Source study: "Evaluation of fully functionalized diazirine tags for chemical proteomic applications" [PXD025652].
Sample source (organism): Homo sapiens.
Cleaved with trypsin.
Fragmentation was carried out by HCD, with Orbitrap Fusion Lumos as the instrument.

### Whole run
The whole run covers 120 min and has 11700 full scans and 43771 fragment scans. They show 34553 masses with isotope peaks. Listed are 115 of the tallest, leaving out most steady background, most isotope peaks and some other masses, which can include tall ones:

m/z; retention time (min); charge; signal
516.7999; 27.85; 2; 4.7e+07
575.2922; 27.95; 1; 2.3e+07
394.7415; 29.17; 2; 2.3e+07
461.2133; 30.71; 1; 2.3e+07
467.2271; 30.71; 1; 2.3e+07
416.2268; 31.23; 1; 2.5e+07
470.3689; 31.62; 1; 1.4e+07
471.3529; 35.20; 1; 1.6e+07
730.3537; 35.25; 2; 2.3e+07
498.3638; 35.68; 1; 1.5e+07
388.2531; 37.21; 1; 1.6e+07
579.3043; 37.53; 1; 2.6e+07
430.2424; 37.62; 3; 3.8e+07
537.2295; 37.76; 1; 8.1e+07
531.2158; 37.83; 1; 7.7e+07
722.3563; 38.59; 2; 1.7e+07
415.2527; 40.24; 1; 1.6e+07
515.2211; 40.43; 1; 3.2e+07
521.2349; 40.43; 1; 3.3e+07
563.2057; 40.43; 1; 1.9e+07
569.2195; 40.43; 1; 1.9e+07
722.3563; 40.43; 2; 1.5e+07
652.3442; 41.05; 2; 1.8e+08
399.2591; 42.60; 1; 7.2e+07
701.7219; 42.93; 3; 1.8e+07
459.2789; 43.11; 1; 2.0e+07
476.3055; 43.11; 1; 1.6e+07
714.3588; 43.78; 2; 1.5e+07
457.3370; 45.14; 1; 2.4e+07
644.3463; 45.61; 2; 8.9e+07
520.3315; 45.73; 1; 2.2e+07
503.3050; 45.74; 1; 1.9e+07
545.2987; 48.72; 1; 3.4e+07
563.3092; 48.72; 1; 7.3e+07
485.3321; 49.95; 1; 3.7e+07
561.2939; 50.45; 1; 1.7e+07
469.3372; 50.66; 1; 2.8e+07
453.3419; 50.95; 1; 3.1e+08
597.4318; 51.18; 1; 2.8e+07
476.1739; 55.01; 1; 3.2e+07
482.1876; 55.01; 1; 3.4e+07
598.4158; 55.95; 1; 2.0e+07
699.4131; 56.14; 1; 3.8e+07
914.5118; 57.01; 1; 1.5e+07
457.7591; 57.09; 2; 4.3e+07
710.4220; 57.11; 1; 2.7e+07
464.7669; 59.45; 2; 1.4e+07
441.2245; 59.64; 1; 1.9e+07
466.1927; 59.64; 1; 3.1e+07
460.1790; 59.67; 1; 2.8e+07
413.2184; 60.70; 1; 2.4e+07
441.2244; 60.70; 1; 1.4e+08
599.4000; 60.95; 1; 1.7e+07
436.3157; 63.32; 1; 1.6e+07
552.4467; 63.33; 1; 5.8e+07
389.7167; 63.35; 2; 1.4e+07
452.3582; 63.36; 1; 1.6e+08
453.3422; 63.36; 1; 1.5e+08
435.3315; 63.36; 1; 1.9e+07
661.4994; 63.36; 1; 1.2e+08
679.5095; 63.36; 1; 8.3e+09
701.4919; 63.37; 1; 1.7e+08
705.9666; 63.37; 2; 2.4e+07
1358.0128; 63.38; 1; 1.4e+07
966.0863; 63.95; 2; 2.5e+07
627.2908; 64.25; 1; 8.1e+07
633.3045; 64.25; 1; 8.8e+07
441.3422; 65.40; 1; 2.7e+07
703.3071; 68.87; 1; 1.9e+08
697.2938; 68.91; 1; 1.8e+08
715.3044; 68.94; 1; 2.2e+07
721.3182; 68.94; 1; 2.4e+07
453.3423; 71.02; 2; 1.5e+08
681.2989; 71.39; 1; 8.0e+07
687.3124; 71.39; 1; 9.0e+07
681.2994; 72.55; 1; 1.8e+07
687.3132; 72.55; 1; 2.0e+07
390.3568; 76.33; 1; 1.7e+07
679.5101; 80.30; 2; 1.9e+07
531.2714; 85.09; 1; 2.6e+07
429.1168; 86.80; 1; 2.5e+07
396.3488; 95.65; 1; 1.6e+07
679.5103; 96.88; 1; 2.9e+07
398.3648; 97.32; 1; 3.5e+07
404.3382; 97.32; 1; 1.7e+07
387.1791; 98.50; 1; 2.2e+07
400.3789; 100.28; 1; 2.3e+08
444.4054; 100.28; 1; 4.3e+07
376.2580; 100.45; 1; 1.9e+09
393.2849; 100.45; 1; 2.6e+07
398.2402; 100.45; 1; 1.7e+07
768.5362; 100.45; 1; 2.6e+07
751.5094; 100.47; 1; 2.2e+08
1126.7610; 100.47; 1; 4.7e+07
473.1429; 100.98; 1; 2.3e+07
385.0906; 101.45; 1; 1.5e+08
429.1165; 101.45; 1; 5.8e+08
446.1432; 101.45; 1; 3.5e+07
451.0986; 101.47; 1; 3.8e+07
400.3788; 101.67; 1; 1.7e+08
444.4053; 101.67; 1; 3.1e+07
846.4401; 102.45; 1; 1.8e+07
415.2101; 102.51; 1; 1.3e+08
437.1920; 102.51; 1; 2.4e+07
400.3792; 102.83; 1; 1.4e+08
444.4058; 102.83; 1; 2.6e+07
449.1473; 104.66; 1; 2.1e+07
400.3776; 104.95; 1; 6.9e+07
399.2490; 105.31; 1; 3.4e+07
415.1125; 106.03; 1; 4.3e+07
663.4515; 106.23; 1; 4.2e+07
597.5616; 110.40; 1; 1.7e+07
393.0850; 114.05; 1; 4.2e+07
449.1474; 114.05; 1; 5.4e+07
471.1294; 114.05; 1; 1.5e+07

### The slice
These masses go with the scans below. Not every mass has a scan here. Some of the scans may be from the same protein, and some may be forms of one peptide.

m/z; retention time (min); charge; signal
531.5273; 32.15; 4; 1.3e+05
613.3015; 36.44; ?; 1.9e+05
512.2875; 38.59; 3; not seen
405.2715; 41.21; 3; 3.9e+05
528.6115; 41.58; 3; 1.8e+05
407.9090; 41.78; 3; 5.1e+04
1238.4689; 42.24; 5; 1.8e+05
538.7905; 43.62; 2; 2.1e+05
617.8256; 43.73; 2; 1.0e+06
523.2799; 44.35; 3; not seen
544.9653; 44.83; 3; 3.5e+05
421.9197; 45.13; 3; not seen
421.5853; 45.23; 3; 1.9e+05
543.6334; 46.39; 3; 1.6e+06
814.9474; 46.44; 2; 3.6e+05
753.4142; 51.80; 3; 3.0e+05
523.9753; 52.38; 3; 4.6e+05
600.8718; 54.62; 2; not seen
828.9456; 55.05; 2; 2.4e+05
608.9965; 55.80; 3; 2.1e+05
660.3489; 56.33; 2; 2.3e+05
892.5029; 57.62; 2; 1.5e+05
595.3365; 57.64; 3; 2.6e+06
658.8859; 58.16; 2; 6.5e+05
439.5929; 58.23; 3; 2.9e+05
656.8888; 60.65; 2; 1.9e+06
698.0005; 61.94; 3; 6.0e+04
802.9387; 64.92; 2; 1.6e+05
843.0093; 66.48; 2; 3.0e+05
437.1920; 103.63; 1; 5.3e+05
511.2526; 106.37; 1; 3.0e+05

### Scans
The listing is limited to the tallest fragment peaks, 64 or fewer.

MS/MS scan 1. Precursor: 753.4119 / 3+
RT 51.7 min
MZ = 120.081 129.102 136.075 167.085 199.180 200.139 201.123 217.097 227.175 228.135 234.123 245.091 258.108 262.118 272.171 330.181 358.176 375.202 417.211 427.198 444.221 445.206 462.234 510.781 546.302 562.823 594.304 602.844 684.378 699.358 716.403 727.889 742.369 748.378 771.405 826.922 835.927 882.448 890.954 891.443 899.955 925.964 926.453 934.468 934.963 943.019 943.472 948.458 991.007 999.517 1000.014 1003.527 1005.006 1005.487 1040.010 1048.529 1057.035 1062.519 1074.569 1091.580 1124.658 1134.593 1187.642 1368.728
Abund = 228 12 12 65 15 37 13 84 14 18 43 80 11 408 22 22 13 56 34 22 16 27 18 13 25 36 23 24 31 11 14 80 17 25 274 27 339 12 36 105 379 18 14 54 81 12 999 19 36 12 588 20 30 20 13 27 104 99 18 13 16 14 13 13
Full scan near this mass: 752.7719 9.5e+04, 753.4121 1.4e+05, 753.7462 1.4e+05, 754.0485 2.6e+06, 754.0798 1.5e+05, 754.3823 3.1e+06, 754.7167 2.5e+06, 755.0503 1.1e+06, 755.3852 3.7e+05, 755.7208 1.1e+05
Candidate: LLIQVGHEPM(ox)PPTLGTNVLGR
Match confidence: less likely
Other contenders: -
Fragment matches:
ion	m/z
y11(2+)	562.823
a2	199.180
b2	227.175
y7	716.403
b10	1134.593
y13	1368.728

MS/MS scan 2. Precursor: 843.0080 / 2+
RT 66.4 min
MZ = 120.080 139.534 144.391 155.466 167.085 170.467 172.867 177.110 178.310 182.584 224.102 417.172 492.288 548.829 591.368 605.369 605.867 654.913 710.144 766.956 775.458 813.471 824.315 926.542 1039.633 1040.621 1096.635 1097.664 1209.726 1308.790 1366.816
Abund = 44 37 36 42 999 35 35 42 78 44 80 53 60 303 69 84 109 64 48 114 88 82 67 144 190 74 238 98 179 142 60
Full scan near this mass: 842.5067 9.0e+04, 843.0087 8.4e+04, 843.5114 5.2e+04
Candidate: SRGALGSIALLGLVGTTV
Match confidence: more likely than not
Other contenders: -
Fragment matches:
ion	m/z
b12(2+)	548.829
b12	1096.635
b11	1039.633
b13	1209.726
b10	926.542
b14	1308.790
b13(2+) isotope	605.867
b17-18(2+)	775.458
b13(2+)	605.369
b9	813.471
b14(2+)	654.913
y15-18	1366.816

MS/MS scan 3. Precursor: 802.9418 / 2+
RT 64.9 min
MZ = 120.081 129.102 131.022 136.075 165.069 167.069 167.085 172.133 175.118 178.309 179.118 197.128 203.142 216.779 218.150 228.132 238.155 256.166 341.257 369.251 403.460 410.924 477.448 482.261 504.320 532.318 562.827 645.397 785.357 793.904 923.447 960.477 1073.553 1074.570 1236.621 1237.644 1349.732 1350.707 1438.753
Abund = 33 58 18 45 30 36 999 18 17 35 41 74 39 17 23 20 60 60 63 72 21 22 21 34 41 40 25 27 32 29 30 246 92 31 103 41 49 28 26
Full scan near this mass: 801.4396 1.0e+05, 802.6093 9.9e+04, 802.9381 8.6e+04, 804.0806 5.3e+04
Candidate: (fo)-KVLYLPSFFTYAK
Match confidence: about even
Other contenders: K(fo)VLYLPSFFTYAK [less likely]
The site of the modification is ambiguous.
Fragment matches, taking the likeliest candidate:
ion	m/z
y8	960.477
y10	1236.621
y9	1073.553
b3	369.251
a3	341.257
b2-18	238.155
b2	256.166
a1	129.102
y11	1349.732
Y immonium	136.075
a4	504.320
b4	532.318
y4	482.261
F immonium	120.081
b5	645.397
y2	218.150

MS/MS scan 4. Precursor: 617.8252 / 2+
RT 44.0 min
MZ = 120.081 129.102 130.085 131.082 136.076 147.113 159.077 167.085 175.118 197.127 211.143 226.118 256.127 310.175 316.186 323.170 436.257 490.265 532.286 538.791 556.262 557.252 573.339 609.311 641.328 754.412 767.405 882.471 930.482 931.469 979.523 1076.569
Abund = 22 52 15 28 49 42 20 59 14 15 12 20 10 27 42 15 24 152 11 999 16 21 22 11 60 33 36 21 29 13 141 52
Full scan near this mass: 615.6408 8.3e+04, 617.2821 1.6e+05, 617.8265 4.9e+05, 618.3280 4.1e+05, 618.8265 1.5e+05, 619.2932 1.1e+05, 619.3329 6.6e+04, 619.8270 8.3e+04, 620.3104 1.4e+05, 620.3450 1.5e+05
Candidate: SAPPQLPSFYK
Match confidence: almost certain
Other contenders: -
Fragment matches:
ion	m/z
y9(2+)	538.791
y8(2+)	490.265
y8	979.523
y5	641.328
y9	1076.569
y1-18	129.102
Y immonium	136.076
y1	147.113
y6	754.412
a2	131.082
y2	310.175
internal PPQL	436.257
F immonium	120.081
y7	882.471
b2	159.077
internal PQ	226.118
internal PPQ	323.170
y1-17	130.085
internal LP	211.143
parent-17(2+)	609.311
b3	256.127

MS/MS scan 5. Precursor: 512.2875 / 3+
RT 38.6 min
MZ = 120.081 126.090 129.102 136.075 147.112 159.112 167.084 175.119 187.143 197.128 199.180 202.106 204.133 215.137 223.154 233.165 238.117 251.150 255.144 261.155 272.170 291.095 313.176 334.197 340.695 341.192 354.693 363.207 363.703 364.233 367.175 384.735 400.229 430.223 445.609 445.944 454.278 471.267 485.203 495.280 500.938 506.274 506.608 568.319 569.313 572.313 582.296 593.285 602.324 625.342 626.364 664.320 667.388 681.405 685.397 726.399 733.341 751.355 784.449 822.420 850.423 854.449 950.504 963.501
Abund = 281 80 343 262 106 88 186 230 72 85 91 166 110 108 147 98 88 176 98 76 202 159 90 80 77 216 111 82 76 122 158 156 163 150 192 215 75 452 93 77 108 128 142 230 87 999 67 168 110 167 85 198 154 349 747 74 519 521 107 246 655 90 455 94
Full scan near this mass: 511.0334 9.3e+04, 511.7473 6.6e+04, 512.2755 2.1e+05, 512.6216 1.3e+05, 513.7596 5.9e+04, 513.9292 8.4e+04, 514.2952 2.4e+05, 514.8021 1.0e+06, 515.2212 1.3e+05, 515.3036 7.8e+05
Candidate: HILFNTQINIHGK
Match confidence: almost certain
Other contenders: -
Fragment matches:
ion	m/z
b8-17	950.504
y6	681.405
y1-18	129.102
F immonium	120.081
y5	568.319
y3	341.192
b2	251.150
b5	625.342
a2	223.154
parent-17(3+)	506.608
parent-18(3+)	506.274
b3	364.233
b6-18(2+)	354.693
y2	204.133
y1	147.112
b5(2+)	313.176
b7	854.449
b6(2+)	363.703
y4	454.278
b6	726.399
Apparently also in the isolation window: RC(cam)LYASVLTAQPR, charge 3, m/z 512.28; its peaks: y1 175.119, y2 272.170, y3 400.229, b3 430.223, y4 471.267, y5 572.313, b4 593.285, b5 664.320, y6 685.397, b6 751.355, b7 850.423, b8 963.501

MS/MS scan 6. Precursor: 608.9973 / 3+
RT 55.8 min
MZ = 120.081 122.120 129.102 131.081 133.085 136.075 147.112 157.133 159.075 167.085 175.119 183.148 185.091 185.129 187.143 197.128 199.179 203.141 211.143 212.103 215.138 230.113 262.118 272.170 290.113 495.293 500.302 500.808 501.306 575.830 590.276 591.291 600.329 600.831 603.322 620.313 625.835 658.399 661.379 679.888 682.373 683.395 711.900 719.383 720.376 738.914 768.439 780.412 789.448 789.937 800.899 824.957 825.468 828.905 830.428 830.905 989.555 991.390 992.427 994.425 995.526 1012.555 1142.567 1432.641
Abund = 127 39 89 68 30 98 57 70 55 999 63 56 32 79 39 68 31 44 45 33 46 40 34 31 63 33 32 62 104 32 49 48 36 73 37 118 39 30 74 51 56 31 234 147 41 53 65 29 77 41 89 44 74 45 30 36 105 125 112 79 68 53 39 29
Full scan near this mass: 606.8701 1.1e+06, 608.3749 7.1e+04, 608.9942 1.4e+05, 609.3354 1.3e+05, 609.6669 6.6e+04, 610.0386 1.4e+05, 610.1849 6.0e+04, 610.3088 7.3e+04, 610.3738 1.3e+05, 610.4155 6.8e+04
Candidate: AIIASNIM(ox)YIVGQYPR
Match confidence: highly likely
Other contenders: -
Fragment matches:
ion	m/z
y6	719.383
y5	620.313
Y immonium	136.075
b2	185.129
a2	157.133
y8	995.526
y1	175.119
y9	1142.567
parent-17(3+)	603.322
y2	272.170
b8	830.428

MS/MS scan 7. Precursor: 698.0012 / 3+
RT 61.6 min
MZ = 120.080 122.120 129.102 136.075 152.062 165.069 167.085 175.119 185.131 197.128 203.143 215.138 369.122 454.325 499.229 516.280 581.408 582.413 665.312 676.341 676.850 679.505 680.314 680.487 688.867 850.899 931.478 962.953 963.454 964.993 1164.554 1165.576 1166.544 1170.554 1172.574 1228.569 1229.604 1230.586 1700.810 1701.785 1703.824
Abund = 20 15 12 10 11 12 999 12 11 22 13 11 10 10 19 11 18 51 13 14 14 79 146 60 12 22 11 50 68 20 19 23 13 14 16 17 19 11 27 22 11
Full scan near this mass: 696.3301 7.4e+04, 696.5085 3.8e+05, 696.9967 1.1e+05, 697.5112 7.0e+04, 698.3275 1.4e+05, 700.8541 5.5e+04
Candidate: no reliable match

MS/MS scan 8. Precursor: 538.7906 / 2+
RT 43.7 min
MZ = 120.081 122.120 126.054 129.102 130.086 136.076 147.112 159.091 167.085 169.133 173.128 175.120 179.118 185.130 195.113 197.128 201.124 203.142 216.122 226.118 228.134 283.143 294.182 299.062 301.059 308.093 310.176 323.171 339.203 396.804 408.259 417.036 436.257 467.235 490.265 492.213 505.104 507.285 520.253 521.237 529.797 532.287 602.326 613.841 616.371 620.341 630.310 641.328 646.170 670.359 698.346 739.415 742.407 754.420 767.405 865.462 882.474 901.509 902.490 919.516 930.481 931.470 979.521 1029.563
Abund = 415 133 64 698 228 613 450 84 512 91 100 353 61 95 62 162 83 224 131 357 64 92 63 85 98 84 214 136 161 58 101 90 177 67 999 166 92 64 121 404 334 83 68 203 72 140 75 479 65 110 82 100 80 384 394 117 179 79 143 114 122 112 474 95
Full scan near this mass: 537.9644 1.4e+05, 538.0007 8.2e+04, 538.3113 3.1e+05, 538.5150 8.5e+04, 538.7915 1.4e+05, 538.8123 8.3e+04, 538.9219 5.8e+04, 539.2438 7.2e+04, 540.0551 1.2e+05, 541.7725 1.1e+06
Relative to scan 4, this peptide measures about 158.07 Da lighter. The peaks in common include that scan's y1, y2, y5, y6, y7, y8 and y8(2+).
Candidate: PPQLPSFYK
Match confidence: almost certain
Other contenders: -
Fragment matches:
ion	m/z
y8(2+)	490.265
y1-18	129.102
Y immonium	136.076
y5	641.328
y8	979.521
y1	147.112
F immonium	120.081
b7	767.405
y6	754.420
internal PQ	226.118
y1-17	130.086
y2	310.176
y7	882.474
b4	436.257
internal PQL	339.203
b6	620.341
b3	323.171
b8	930.481
internal PQLPSF	670.359
a4	408.259
a7	739.415
b6-18	602.326
b2	195.113

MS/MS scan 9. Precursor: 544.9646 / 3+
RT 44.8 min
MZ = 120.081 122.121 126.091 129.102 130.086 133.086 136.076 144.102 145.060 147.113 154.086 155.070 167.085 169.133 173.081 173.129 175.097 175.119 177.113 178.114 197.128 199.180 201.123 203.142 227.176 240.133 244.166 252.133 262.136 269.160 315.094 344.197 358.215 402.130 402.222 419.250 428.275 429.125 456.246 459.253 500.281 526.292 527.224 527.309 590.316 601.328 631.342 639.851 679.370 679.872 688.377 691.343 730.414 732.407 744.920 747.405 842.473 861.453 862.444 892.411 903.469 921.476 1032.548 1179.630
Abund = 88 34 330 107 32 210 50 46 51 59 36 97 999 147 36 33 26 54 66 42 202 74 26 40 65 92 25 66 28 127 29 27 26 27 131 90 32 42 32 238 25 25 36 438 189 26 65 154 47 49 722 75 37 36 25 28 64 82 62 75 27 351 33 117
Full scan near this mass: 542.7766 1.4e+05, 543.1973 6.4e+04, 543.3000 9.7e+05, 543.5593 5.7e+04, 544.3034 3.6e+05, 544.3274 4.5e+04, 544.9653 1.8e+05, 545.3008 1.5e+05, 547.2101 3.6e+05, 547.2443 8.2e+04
Candidate: GSIPVFW(kyn)SQRPNLK
Match confidence: highly likely
Other contenders: -
Fragment matches:
ion	m/z
y11(2+)	688.377
y11(3+)	459.253
y9(2+)	590.316
y10(2+)	639.851
y9	1179.630
y1-18	129.102
b3-18	240.133
F immonium	120.081
y10-17(2+)	631.342
y7	842.473
y1	147.113
b2	145.060
y11-17(2+)	679.872
y11-18(2+)	679.370
y8	1032.548
y1-17	130.086
internal PVF	344.197
b6	601.328
y12(2+)	744.920

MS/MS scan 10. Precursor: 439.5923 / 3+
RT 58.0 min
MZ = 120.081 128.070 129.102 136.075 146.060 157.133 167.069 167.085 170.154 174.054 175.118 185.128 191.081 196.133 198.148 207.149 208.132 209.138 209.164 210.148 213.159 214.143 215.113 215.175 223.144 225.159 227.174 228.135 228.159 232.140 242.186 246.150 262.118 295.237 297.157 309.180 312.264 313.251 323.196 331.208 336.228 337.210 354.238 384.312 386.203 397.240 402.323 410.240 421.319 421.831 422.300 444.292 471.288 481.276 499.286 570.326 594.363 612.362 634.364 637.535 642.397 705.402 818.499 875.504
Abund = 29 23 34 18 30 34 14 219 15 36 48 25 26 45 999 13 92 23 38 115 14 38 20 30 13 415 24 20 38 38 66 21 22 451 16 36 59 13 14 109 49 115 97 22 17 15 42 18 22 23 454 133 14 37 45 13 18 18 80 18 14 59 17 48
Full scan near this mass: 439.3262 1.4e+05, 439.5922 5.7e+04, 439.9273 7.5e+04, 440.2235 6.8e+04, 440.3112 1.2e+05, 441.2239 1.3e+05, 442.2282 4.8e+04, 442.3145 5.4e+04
Candidate: IASGLGLAW(kyn)IVGR
Match confidence: highly likely
Other contenders: -
Fragment matches:
ion	m/z
y4	444.292
y3	331.208
y5	634.364
y6	705.402
y1	175.118
y8	875.504
b6	499.286
y2	232.140
b6-18	481.276
a2	157.133
b2	185.128
y2-17	215.113
b7-18	594.363
a6	471.288

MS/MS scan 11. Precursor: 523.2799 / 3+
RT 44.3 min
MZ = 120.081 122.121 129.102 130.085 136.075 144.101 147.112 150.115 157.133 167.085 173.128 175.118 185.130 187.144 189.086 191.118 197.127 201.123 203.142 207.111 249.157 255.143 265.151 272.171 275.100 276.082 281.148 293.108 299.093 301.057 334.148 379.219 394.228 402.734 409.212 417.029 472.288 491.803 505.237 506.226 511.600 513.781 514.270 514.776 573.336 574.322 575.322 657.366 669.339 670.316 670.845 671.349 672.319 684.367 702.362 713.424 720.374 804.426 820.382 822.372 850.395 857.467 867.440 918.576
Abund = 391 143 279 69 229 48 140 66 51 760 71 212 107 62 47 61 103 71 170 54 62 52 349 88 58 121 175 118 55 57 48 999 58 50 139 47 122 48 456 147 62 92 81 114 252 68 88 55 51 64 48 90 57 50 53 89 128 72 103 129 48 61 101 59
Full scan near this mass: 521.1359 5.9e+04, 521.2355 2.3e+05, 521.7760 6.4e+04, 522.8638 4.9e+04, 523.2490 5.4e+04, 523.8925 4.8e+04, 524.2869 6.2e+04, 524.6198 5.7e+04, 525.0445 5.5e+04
Candidate: KPMLYSFQTSLPR
Match confidence: almost certain
Other contenders: -
Fragment matches:
ion	m/z
F immonium	120.081
y5	573.336
Y immonium	136.075
y1	175.118
b6	720.374
y4	472.288
b7	867.440
y2	272.171
b6-18	702.362
y2-17	255.143
y6-17	684.367

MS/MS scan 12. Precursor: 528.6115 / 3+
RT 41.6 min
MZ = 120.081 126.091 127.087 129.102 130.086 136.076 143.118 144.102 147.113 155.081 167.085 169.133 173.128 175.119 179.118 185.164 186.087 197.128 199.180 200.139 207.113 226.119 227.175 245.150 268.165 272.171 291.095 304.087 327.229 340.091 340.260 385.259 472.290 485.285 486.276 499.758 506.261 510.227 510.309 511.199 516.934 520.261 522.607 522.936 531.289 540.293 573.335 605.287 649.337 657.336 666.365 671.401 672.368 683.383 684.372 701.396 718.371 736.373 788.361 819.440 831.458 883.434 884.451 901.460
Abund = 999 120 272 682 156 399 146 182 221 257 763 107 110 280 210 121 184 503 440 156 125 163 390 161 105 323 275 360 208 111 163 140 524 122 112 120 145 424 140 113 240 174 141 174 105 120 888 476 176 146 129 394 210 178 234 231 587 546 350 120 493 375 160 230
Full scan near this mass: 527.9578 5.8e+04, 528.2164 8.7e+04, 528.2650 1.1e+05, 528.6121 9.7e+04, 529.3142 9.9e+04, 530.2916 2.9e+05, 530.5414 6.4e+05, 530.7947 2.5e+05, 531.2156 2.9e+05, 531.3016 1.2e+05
Against scan 11, the neutral mass is about 15.99 Da heavier. Recurring here: that scan's y1, y2, y4 and y5. Moved by the same mass: that scan's b6 to 736.373, b7 to 883.434.
Candidate: KPM(ox)LYSFQTSLPR
Match confidence: almost certain
Other contenders: -
Fragment matches:
ion	m/z
F immonium	120.081
y5	573.335
b6-18	718.371
b6	736.373
y4	472.290
Y immonium	136.076
b7	883.434
y2	272.171
y1	175.119
y6-17	684.372
y6	701.396
b6-64	672.368
y6-18	683.383
b5	649.337
parent-17(3+)	522.936
b8(2+)	506.261
parent-18(3+)	522.607
y3	385.259
b7-64	819.440
b4	486.276

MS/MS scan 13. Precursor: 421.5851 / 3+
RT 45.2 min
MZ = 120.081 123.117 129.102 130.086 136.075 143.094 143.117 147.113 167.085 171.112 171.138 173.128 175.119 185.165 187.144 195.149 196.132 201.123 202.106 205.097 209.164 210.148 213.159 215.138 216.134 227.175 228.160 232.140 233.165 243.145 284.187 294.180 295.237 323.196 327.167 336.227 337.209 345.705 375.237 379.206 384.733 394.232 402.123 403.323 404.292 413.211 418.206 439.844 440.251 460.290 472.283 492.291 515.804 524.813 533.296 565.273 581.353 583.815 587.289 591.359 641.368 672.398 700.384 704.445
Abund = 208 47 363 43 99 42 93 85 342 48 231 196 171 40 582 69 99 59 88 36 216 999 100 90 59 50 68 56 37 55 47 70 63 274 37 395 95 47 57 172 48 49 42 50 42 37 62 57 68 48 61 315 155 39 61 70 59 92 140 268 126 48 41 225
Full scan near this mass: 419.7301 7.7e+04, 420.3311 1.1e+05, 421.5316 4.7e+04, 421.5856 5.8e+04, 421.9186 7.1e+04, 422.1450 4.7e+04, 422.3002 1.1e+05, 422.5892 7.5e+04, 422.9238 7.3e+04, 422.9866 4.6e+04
Candidate: TLESKLVLFGR
Match confidence: almost certain
Other contenders: -
Fragment matches:
ion	m/z
a2	187.144
y4	492.291
y5	591.359
y6	704.445
F immonium	120.081
y3	379.206
y1	175.119
y9-18(2+)	515.804
b2	215.138
y10(2+)	581.353
y2	232.140
y8(2+)	460.290
b6	672.398
y9(2+)	524.813

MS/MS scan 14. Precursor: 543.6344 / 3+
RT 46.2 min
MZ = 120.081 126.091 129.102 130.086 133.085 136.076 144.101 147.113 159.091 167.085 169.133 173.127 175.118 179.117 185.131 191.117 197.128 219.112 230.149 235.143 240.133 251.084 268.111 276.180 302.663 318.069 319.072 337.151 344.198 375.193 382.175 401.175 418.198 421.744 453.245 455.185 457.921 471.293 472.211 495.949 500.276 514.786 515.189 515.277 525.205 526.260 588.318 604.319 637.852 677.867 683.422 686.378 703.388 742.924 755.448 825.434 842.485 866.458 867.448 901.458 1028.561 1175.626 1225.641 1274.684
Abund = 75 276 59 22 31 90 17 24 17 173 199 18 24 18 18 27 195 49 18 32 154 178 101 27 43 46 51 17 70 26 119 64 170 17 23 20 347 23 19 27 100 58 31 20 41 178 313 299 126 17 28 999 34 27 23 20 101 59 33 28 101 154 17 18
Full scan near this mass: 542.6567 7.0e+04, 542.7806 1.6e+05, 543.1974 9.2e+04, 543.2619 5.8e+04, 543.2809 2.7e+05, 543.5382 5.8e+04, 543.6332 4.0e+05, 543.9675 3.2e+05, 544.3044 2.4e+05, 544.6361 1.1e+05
Against scan 9, this peptide measures about 3.99 Da lighter. The peaks in common include that scan's y1 and y7. Moved by the same mass, divided by the ion's charge: that scan's y8 to 1028.561, y9 to 1175.626, y9(2+) to 588.318, y10(2+) to 637.852, y11(2+) to 686.378.
Candidate: GSIPVFWSQRPNLK
Match confidence: almost certain
Other contenders: -
Fragment matches:
ion	m/z
y11(2+)	686.378
y11(3+)	457.921
y9(2+)	588.318
y9	1175.626
b3-18	240.133
y10(2+)	637.852
y8	1028.561
y7	842.485
F immonium	120.081
internal PVF	344.198
y1-18	129.102
y8(2+)	514.786
y12(2+)	742.924
y1	147.113
y4	471.293
y6	755.448
y1-17	130.086
y10	1274.684
a3	230.149
y11-17(2+)	677.867
y7(2+)	421.744
W immonium	159.091

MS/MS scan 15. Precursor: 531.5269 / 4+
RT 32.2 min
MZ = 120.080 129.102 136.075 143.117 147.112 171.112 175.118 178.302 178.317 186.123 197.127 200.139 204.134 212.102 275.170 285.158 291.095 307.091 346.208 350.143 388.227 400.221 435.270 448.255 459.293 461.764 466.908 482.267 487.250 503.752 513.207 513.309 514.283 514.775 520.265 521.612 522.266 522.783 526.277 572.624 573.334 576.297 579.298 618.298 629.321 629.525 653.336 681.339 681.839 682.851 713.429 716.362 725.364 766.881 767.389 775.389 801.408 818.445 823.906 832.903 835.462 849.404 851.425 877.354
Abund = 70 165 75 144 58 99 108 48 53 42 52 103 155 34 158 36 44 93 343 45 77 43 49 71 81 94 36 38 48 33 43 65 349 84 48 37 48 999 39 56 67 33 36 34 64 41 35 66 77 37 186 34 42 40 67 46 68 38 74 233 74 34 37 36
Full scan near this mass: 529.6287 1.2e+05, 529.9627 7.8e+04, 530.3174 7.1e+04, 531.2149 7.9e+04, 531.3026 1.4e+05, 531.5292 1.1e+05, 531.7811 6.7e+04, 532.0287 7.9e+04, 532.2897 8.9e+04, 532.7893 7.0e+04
Candidate: AVNQDKKNM(ox)LFSGTNIAAGK
Match confidence: almost certain
Other contenders: -
Fragment matches:
ion	m/z
y4	346.208
b15(2+)	832.903
y1-18	129.102
y3	275.170
y2	204.134
a2	143.117
b2	171.112
y5	459.293
b15-18(2+)	823.906
F immonium	120.080
y9-17	801.408
b14-18(2+) isotope	767.389
y6	573.334
y1	147.112
internal TNIA	400.221
b13(2+)	725.364
y2-18	186.123
b14-18(2+)	766.881
y9	818.445
b3	285.158
b11(2+)	653.336
b13-18(2+)	716.362

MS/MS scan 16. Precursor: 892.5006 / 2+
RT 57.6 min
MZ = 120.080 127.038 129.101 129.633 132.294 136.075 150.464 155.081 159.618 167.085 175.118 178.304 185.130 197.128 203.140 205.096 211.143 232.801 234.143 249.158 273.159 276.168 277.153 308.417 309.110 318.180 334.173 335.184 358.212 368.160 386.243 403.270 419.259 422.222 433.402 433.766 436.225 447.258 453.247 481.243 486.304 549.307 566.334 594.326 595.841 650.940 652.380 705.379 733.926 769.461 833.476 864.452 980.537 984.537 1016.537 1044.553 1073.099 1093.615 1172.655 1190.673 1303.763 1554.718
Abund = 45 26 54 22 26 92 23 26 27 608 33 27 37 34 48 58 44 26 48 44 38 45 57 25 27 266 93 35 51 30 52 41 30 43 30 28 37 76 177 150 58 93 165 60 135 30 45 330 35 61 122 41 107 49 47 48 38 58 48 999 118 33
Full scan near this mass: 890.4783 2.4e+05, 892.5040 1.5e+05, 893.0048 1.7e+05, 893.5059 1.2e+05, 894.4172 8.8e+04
Candidate: FGLYLPLFKPSVSTSK
Match confidence: almost certain
Other contenders: -
Fragment matches:
ion	m/z
y11	1190.673
y7	705.379
b3	318.180
a4	453.247
a5	566.334
b4	481.243
y11(2+)	595.841
y8	833.476
y12	1303.763
y9	980.537
internal GLY	334.173
Y immonium	136.075
internal GLYL	447.258
b5	594.326
b2	205.096
y10	1093.615
internal PLFK	486.304
internal LY	277.153
y1-18	129.101
internal PLF	358.212
y2	234.143
y11-18	1172.655
y12(2+)	652.380
internal FK	276.168
F immonium	120.080
internal LY-28	249.158
internal LP	211.143
y4	422.222

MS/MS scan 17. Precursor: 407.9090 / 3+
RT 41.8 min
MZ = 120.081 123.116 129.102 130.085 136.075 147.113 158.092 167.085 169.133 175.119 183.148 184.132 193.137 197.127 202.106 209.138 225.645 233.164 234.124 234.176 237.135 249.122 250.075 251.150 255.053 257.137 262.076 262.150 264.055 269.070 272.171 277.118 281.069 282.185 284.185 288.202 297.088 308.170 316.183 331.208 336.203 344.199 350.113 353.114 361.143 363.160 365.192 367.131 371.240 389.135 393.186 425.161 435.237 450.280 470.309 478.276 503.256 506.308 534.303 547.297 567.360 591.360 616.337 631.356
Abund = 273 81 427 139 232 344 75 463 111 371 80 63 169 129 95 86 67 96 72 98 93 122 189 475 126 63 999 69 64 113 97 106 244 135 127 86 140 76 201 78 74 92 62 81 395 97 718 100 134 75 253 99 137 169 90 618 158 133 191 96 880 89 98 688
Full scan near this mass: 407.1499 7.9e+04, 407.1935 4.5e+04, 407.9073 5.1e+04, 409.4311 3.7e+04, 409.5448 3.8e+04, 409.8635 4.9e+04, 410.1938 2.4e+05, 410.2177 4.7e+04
Candidate: IHNLIPVM(ox)LR
Match confidence: almost certain
Other contenders: -
Fragment matches:
ion	m/z
y5-64	567.360
b3	365.192
y5	631.356
b4	478.276
b2	251.150
y1	175.119
y5(2+)	316.183
y4	534.303
a4	450.280
y3	435.237
y3-64	371.240
y5-64(2+)	284.185
y4-64	470.309
b5	591.360
y2	288.202
y1-17	158.092
Apparently also in the isolation window: HVVAVVLGDVGR, charge 3, m/z 407.57; its peaks: b2 237.135, y3 331.208, b3 336.203, y5 503.256, b5 506.308, y6 616.337

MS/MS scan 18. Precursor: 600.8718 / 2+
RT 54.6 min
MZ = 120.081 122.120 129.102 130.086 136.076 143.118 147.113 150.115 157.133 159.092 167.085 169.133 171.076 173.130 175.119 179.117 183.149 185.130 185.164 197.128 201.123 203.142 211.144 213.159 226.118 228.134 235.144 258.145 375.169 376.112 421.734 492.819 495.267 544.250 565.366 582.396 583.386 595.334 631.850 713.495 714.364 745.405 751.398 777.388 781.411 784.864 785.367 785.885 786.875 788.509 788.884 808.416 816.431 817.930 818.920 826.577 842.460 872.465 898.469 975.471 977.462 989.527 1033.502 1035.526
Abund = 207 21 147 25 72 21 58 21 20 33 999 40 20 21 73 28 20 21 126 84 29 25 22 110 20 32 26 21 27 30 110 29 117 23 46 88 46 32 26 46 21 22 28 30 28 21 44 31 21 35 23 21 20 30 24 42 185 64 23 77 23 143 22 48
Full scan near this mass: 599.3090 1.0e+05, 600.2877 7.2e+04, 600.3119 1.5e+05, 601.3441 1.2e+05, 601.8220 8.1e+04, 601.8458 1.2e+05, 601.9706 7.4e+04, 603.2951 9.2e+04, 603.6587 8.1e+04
Candidate: LNM(ox)ILVQILK
Match confidence: highly likely
Other contenders: -
Fragment matches:
ion	m/z
y1-18	129.102
y1	147.113
y6	713.495
y5-17	583.386
y7	826.577
b2	228.134
b3	375.169
y1-17	130.086

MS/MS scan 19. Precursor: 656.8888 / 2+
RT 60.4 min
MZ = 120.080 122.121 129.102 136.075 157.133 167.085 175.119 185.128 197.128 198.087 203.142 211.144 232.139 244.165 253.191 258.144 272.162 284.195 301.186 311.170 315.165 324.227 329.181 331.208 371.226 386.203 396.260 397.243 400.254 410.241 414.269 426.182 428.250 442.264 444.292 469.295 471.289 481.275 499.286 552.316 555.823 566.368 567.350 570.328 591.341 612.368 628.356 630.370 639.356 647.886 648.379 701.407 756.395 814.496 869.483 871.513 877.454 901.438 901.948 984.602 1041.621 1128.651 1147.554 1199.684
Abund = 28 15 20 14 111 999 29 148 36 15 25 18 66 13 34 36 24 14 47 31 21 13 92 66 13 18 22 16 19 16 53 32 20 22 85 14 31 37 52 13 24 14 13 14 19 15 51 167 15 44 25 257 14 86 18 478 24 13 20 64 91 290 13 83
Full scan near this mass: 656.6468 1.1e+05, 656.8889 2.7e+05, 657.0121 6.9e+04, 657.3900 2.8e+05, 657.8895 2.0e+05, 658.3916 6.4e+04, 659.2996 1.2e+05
Against scan 10, this peptide measures about 3.99 Da lighter. The peaks in common include scan 10's b2, b6, y1, y2, y3 and y4. Shifted by that mass: that scan's y5 to 630.370, y6 to 701.407, y8 to 871.513.
Candidate: IASGLGLAWIVGR
Match confidence: almost certain
Other contenders: -
Fragment matches:
ion	m/z
y8	871.513
y11	1128.651
y6	701.407
y5	630.370
b2	185.128
a2	157.133
b4	329.181
y10	1041.621
y7	814.496
y4	444.292
y12	1199.684
y2	232.139
y3	331.208
y9	984.602
a5	414.269
b6	499.286
a4	301.186
parent-18(2+)	647.886
b6-18	481.275
internal SGL	258.144
b4-18	311.170
a6	471.289
y1	175.119
parent-17(2+)	648.379
y11-18(2+)	555.823
b3	272.162
b5	442.264
internal SGLG	315.165
y12-18(2+)	591.341
b9	869.483
b7	612.368
internal LGL	284.195
a3	244.165

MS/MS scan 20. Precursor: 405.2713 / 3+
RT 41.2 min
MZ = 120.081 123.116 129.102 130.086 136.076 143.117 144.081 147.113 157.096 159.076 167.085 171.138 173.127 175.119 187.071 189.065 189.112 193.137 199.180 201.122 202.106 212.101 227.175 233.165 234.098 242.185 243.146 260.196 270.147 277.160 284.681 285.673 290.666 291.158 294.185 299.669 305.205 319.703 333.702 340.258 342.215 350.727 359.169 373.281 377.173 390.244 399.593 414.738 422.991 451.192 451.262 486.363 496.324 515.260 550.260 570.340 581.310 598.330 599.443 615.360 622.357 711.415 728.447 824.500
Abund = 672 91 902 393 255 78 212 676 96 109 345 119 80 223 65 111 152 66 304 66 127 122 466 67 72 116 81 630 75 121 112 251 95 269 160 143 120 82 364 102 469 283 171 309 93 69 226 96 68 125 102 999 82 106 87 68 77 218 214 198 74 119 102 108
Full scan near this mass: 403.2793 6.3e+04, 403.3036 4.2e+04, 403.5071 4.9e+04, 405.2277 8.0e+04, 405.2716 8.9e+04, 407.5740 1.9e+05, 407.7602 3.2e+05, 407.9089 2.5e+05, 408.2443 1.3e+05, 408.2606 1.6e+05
Candidate: KKPNFILLLK
Match confidence: almost certain
Other contenders: -
Fragment matches:
ion	m/z
y4	486.363
b2(2+)	129.102
y1	147.113
F immonium	120.081
y2	260.196
internal IL	227.175
y1-17	130.086
y3	373.281
internal IL-28	199.180
parent-17(3+)	399.593
b5-17	598.330
y5	599.443
b5	615.360
internal PNF	359.169
b5-17(2+)	299.669
internal PN	212.101
b6-17	711.415
y2-18	242.185
b7-17	824.500
internal ILL	340.258
b6	728.447
b4-17	451.262

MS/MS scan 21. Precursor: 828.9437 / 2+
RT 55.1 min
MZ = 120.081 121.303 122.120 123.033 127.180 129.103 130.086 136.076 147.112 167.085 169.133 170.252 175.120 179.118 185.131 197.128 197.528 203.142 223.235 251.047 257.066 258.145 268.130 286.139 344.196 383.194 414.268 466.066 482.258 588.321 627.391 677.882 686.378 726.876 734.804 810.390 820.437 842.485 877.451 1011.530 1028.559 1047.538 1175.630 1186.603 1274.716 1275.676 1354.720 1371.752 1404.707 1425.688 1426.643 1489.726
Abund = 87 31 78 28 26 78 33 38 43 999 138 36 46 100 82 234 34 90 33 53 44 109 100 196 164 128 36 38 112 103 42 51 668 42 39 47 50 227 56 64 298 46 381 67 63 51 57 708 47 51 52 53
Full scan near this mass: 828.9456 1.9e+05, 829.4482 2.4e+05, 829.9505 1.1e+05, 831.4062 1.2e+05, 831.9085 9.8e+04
Compared with scan 14, this peptide measures about 27.99 Da heavier. Recurring here: that scan's y1, y7, y8, y9, y9(2+) and y11(2+).
Candidate: (fo)-GSIPVFWSQRPNLK
Match confidence: highly likely
Other contenders: -
Fragment matches:
ion	m/z
y11	1371.752
y11(2+)	686.378
y9	1175.630
y8	1028.559
internal PV	197.128
y7	842.485
b3	286.139
internal PVF	344.196
internal PV-28	169.133
b4	383.194
b5	482.258
a3	258.145
y9(2+)	588.321
b3-18	268.130
F immonium	120.081
y1-18	129.103
b10	1186.603
y8-17	1011.530
y10	1274.716
y11-17	1354.720
parent-17(2+)	820.437
y1	147.112
y5	627.391
y1-17	130.086

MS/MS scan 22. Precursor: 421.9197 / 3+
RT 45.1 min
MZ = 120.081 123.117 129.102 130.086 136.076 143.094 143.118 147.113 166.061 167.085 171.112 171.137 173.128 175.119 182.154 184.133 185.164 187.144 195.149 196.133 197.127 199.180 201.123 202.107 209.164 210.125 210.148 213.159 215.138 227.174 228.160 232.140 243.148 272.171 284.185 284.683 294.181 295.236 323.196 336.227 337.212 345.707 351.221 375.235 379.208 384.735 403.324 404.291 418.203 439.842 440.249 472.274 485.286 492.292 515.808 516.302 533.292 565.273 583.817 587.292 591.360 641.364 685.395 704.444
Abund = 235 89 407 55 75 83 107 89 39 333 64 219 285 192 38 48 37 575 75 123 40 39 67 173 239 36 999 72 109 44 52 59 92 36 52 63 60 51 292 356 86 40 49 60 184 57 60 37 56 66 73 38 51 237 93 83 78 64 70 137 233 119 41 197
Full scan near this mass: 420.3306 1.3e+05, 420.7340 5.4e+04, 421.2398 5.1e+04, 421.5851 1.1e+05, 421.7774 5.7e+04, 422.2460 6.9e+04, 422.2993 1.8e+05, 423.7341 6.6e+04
Candidate: TLESKLVLFGR at M+1
Match confidence: almost certain
Other contenders: -
Fragment matches:
ion	m/z
a2	187.144
y4	492.292
F immonium	120.081
y5	591.360
y6	704.444
y1	175.119
y3	379.208
b2	215.138
y9-18(2+)	515.808
y2	232.140
b2-18	197.127

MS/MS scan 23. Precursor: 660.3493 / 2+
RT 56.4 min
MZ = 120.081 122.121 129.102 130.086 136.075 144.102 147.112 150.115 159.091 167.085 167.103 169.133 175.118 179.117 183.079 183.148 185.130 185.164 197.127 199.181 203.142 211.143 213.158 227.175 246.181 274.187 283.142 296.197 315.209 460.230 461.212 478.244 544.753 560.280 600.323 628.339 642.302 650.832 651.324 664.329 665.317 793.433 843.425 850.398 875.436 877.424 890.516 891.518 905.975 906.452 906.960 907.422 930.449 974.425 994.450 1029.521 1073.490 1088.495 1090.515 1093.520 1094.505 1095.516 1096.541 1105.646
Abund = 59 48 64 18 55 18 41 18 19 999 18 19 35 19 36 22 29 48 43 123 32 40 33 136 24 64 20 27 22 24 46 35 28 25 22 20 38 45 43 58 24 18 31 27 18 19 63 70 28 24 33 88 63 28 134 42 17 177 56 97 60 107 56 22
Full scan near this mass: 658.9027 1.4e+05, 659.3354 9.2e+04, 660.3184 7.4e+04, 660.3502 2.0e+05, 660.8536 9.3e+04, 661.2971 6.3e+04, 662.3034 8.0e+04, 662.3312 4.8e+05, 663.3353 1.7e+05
Candidate: LLVSGWWGM(ox)VR
Match confidence: almost certain
Other contenders: -
Fragment matches:
ion	m/z
b2	227.175
y8	994.450
a2	199.181
y9	1093.520
y7	907.422
y2	274.187
y5	664.329
y4-17	461.212
y9-64	1029.521
y4	478.244
y1	175.118
y7-64	843.425
y6	850.398
y4-18	460.230
y5-64	600.323
W immonium	159.091

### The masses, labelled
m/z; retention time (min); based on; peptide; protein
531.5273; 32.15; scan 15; AVNQDKKNM(ox)LFSGTNIAAGK; ATP2A2 (or a close relative)
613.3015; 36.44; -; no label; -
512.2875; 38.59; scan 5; HILFNTQINIHGK; ARV1
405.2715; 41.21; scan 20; KKPNFILLLK; ARV1
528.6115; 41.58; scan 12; KPM(ox)LYSFQTSLPR; CPT1A
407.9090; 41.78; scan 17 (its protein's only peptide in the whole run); IHNLIPVM(ox)LR; COQ8A (rests on one peptide)
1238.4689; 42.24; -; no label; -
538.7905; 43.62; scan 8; PPQLPSFYK; DDX42
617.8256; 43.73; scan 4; SAPPQLPSFYK; DDX42
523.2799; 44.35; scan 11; KPMLYSFQTSLPR; CPT1A
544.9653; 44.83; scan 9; GSIPVFW(kyn)SQRPNLK; SACM1L
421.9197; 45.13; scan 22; TLESKLVLFGR at M+1; RABAC1
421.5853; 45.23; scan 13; TLESKLVLFGR; RABAC1
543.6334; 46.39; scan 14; GSIPVFWSQRPNLK; SACM1L
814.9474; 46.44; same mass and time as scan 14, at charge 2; GSIPVFWSQRPNLK; SACM1L
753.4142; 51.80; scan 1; LLIQVGHEPM(ox)PPTLGTNVLGR (only a guess); MTCH1, if the peptide is right
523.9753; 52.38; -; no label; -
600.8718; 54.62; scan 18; LNM(ox)ILVQILK; XPO1
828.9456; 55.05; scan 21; (fo)-GSIPVFWSQRPNLK; SACM1L
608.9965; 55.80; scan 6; AIIASNIM(ox)YIVGQYPR; XPO1
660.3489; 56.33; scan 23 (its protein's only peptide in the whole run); LLVSGWWGM(ox)VR; TM7SF2 (rests on one peptide)
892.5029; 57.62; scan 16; FGLYLPLFKPSVSTSK; SLC25A13
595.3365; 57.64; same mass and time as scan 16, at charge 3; FGLYLPLFKPSVSTSK; SLC25A13
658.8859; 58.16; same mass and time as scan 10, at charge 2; IASGLGLAW(kyn)IVGR; MGST3
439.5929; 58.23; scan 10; IASGLGLAW(kyn)IVGR; MGST3
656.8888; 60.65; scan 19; IASGLGLAWIVGR; MGST3
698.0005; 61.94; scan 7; no label; -
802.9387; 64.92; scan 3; (fo)-KVLYLPSFFTYAK (only a guess); MTCH1, if the peptide is right
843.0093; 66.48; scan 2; SRGALGSIALLGLVGTTV (uncertain); MGST3, if the peptide is right
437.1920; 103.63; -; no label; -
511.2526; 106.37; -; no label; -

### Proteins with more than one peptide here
- Scans 4 and 8: 2 peptides of ATP-dependent RNA helicase DDX42 (DDX42, Q86XP3). These scans cover residues 51-61 of its 938 residues.
- Scans 5 and 20: 2 peptides of Protein ARV1 (ARV1, Q9H2C2). These scans cover residues 90-102 and 172-181 of its 271 residues.
- Scans 6 and 18: 2 peptides of Exportin-1 (XPO1, O14980). These scans cover residues 130-139 and 538-553 of its 1071 residues.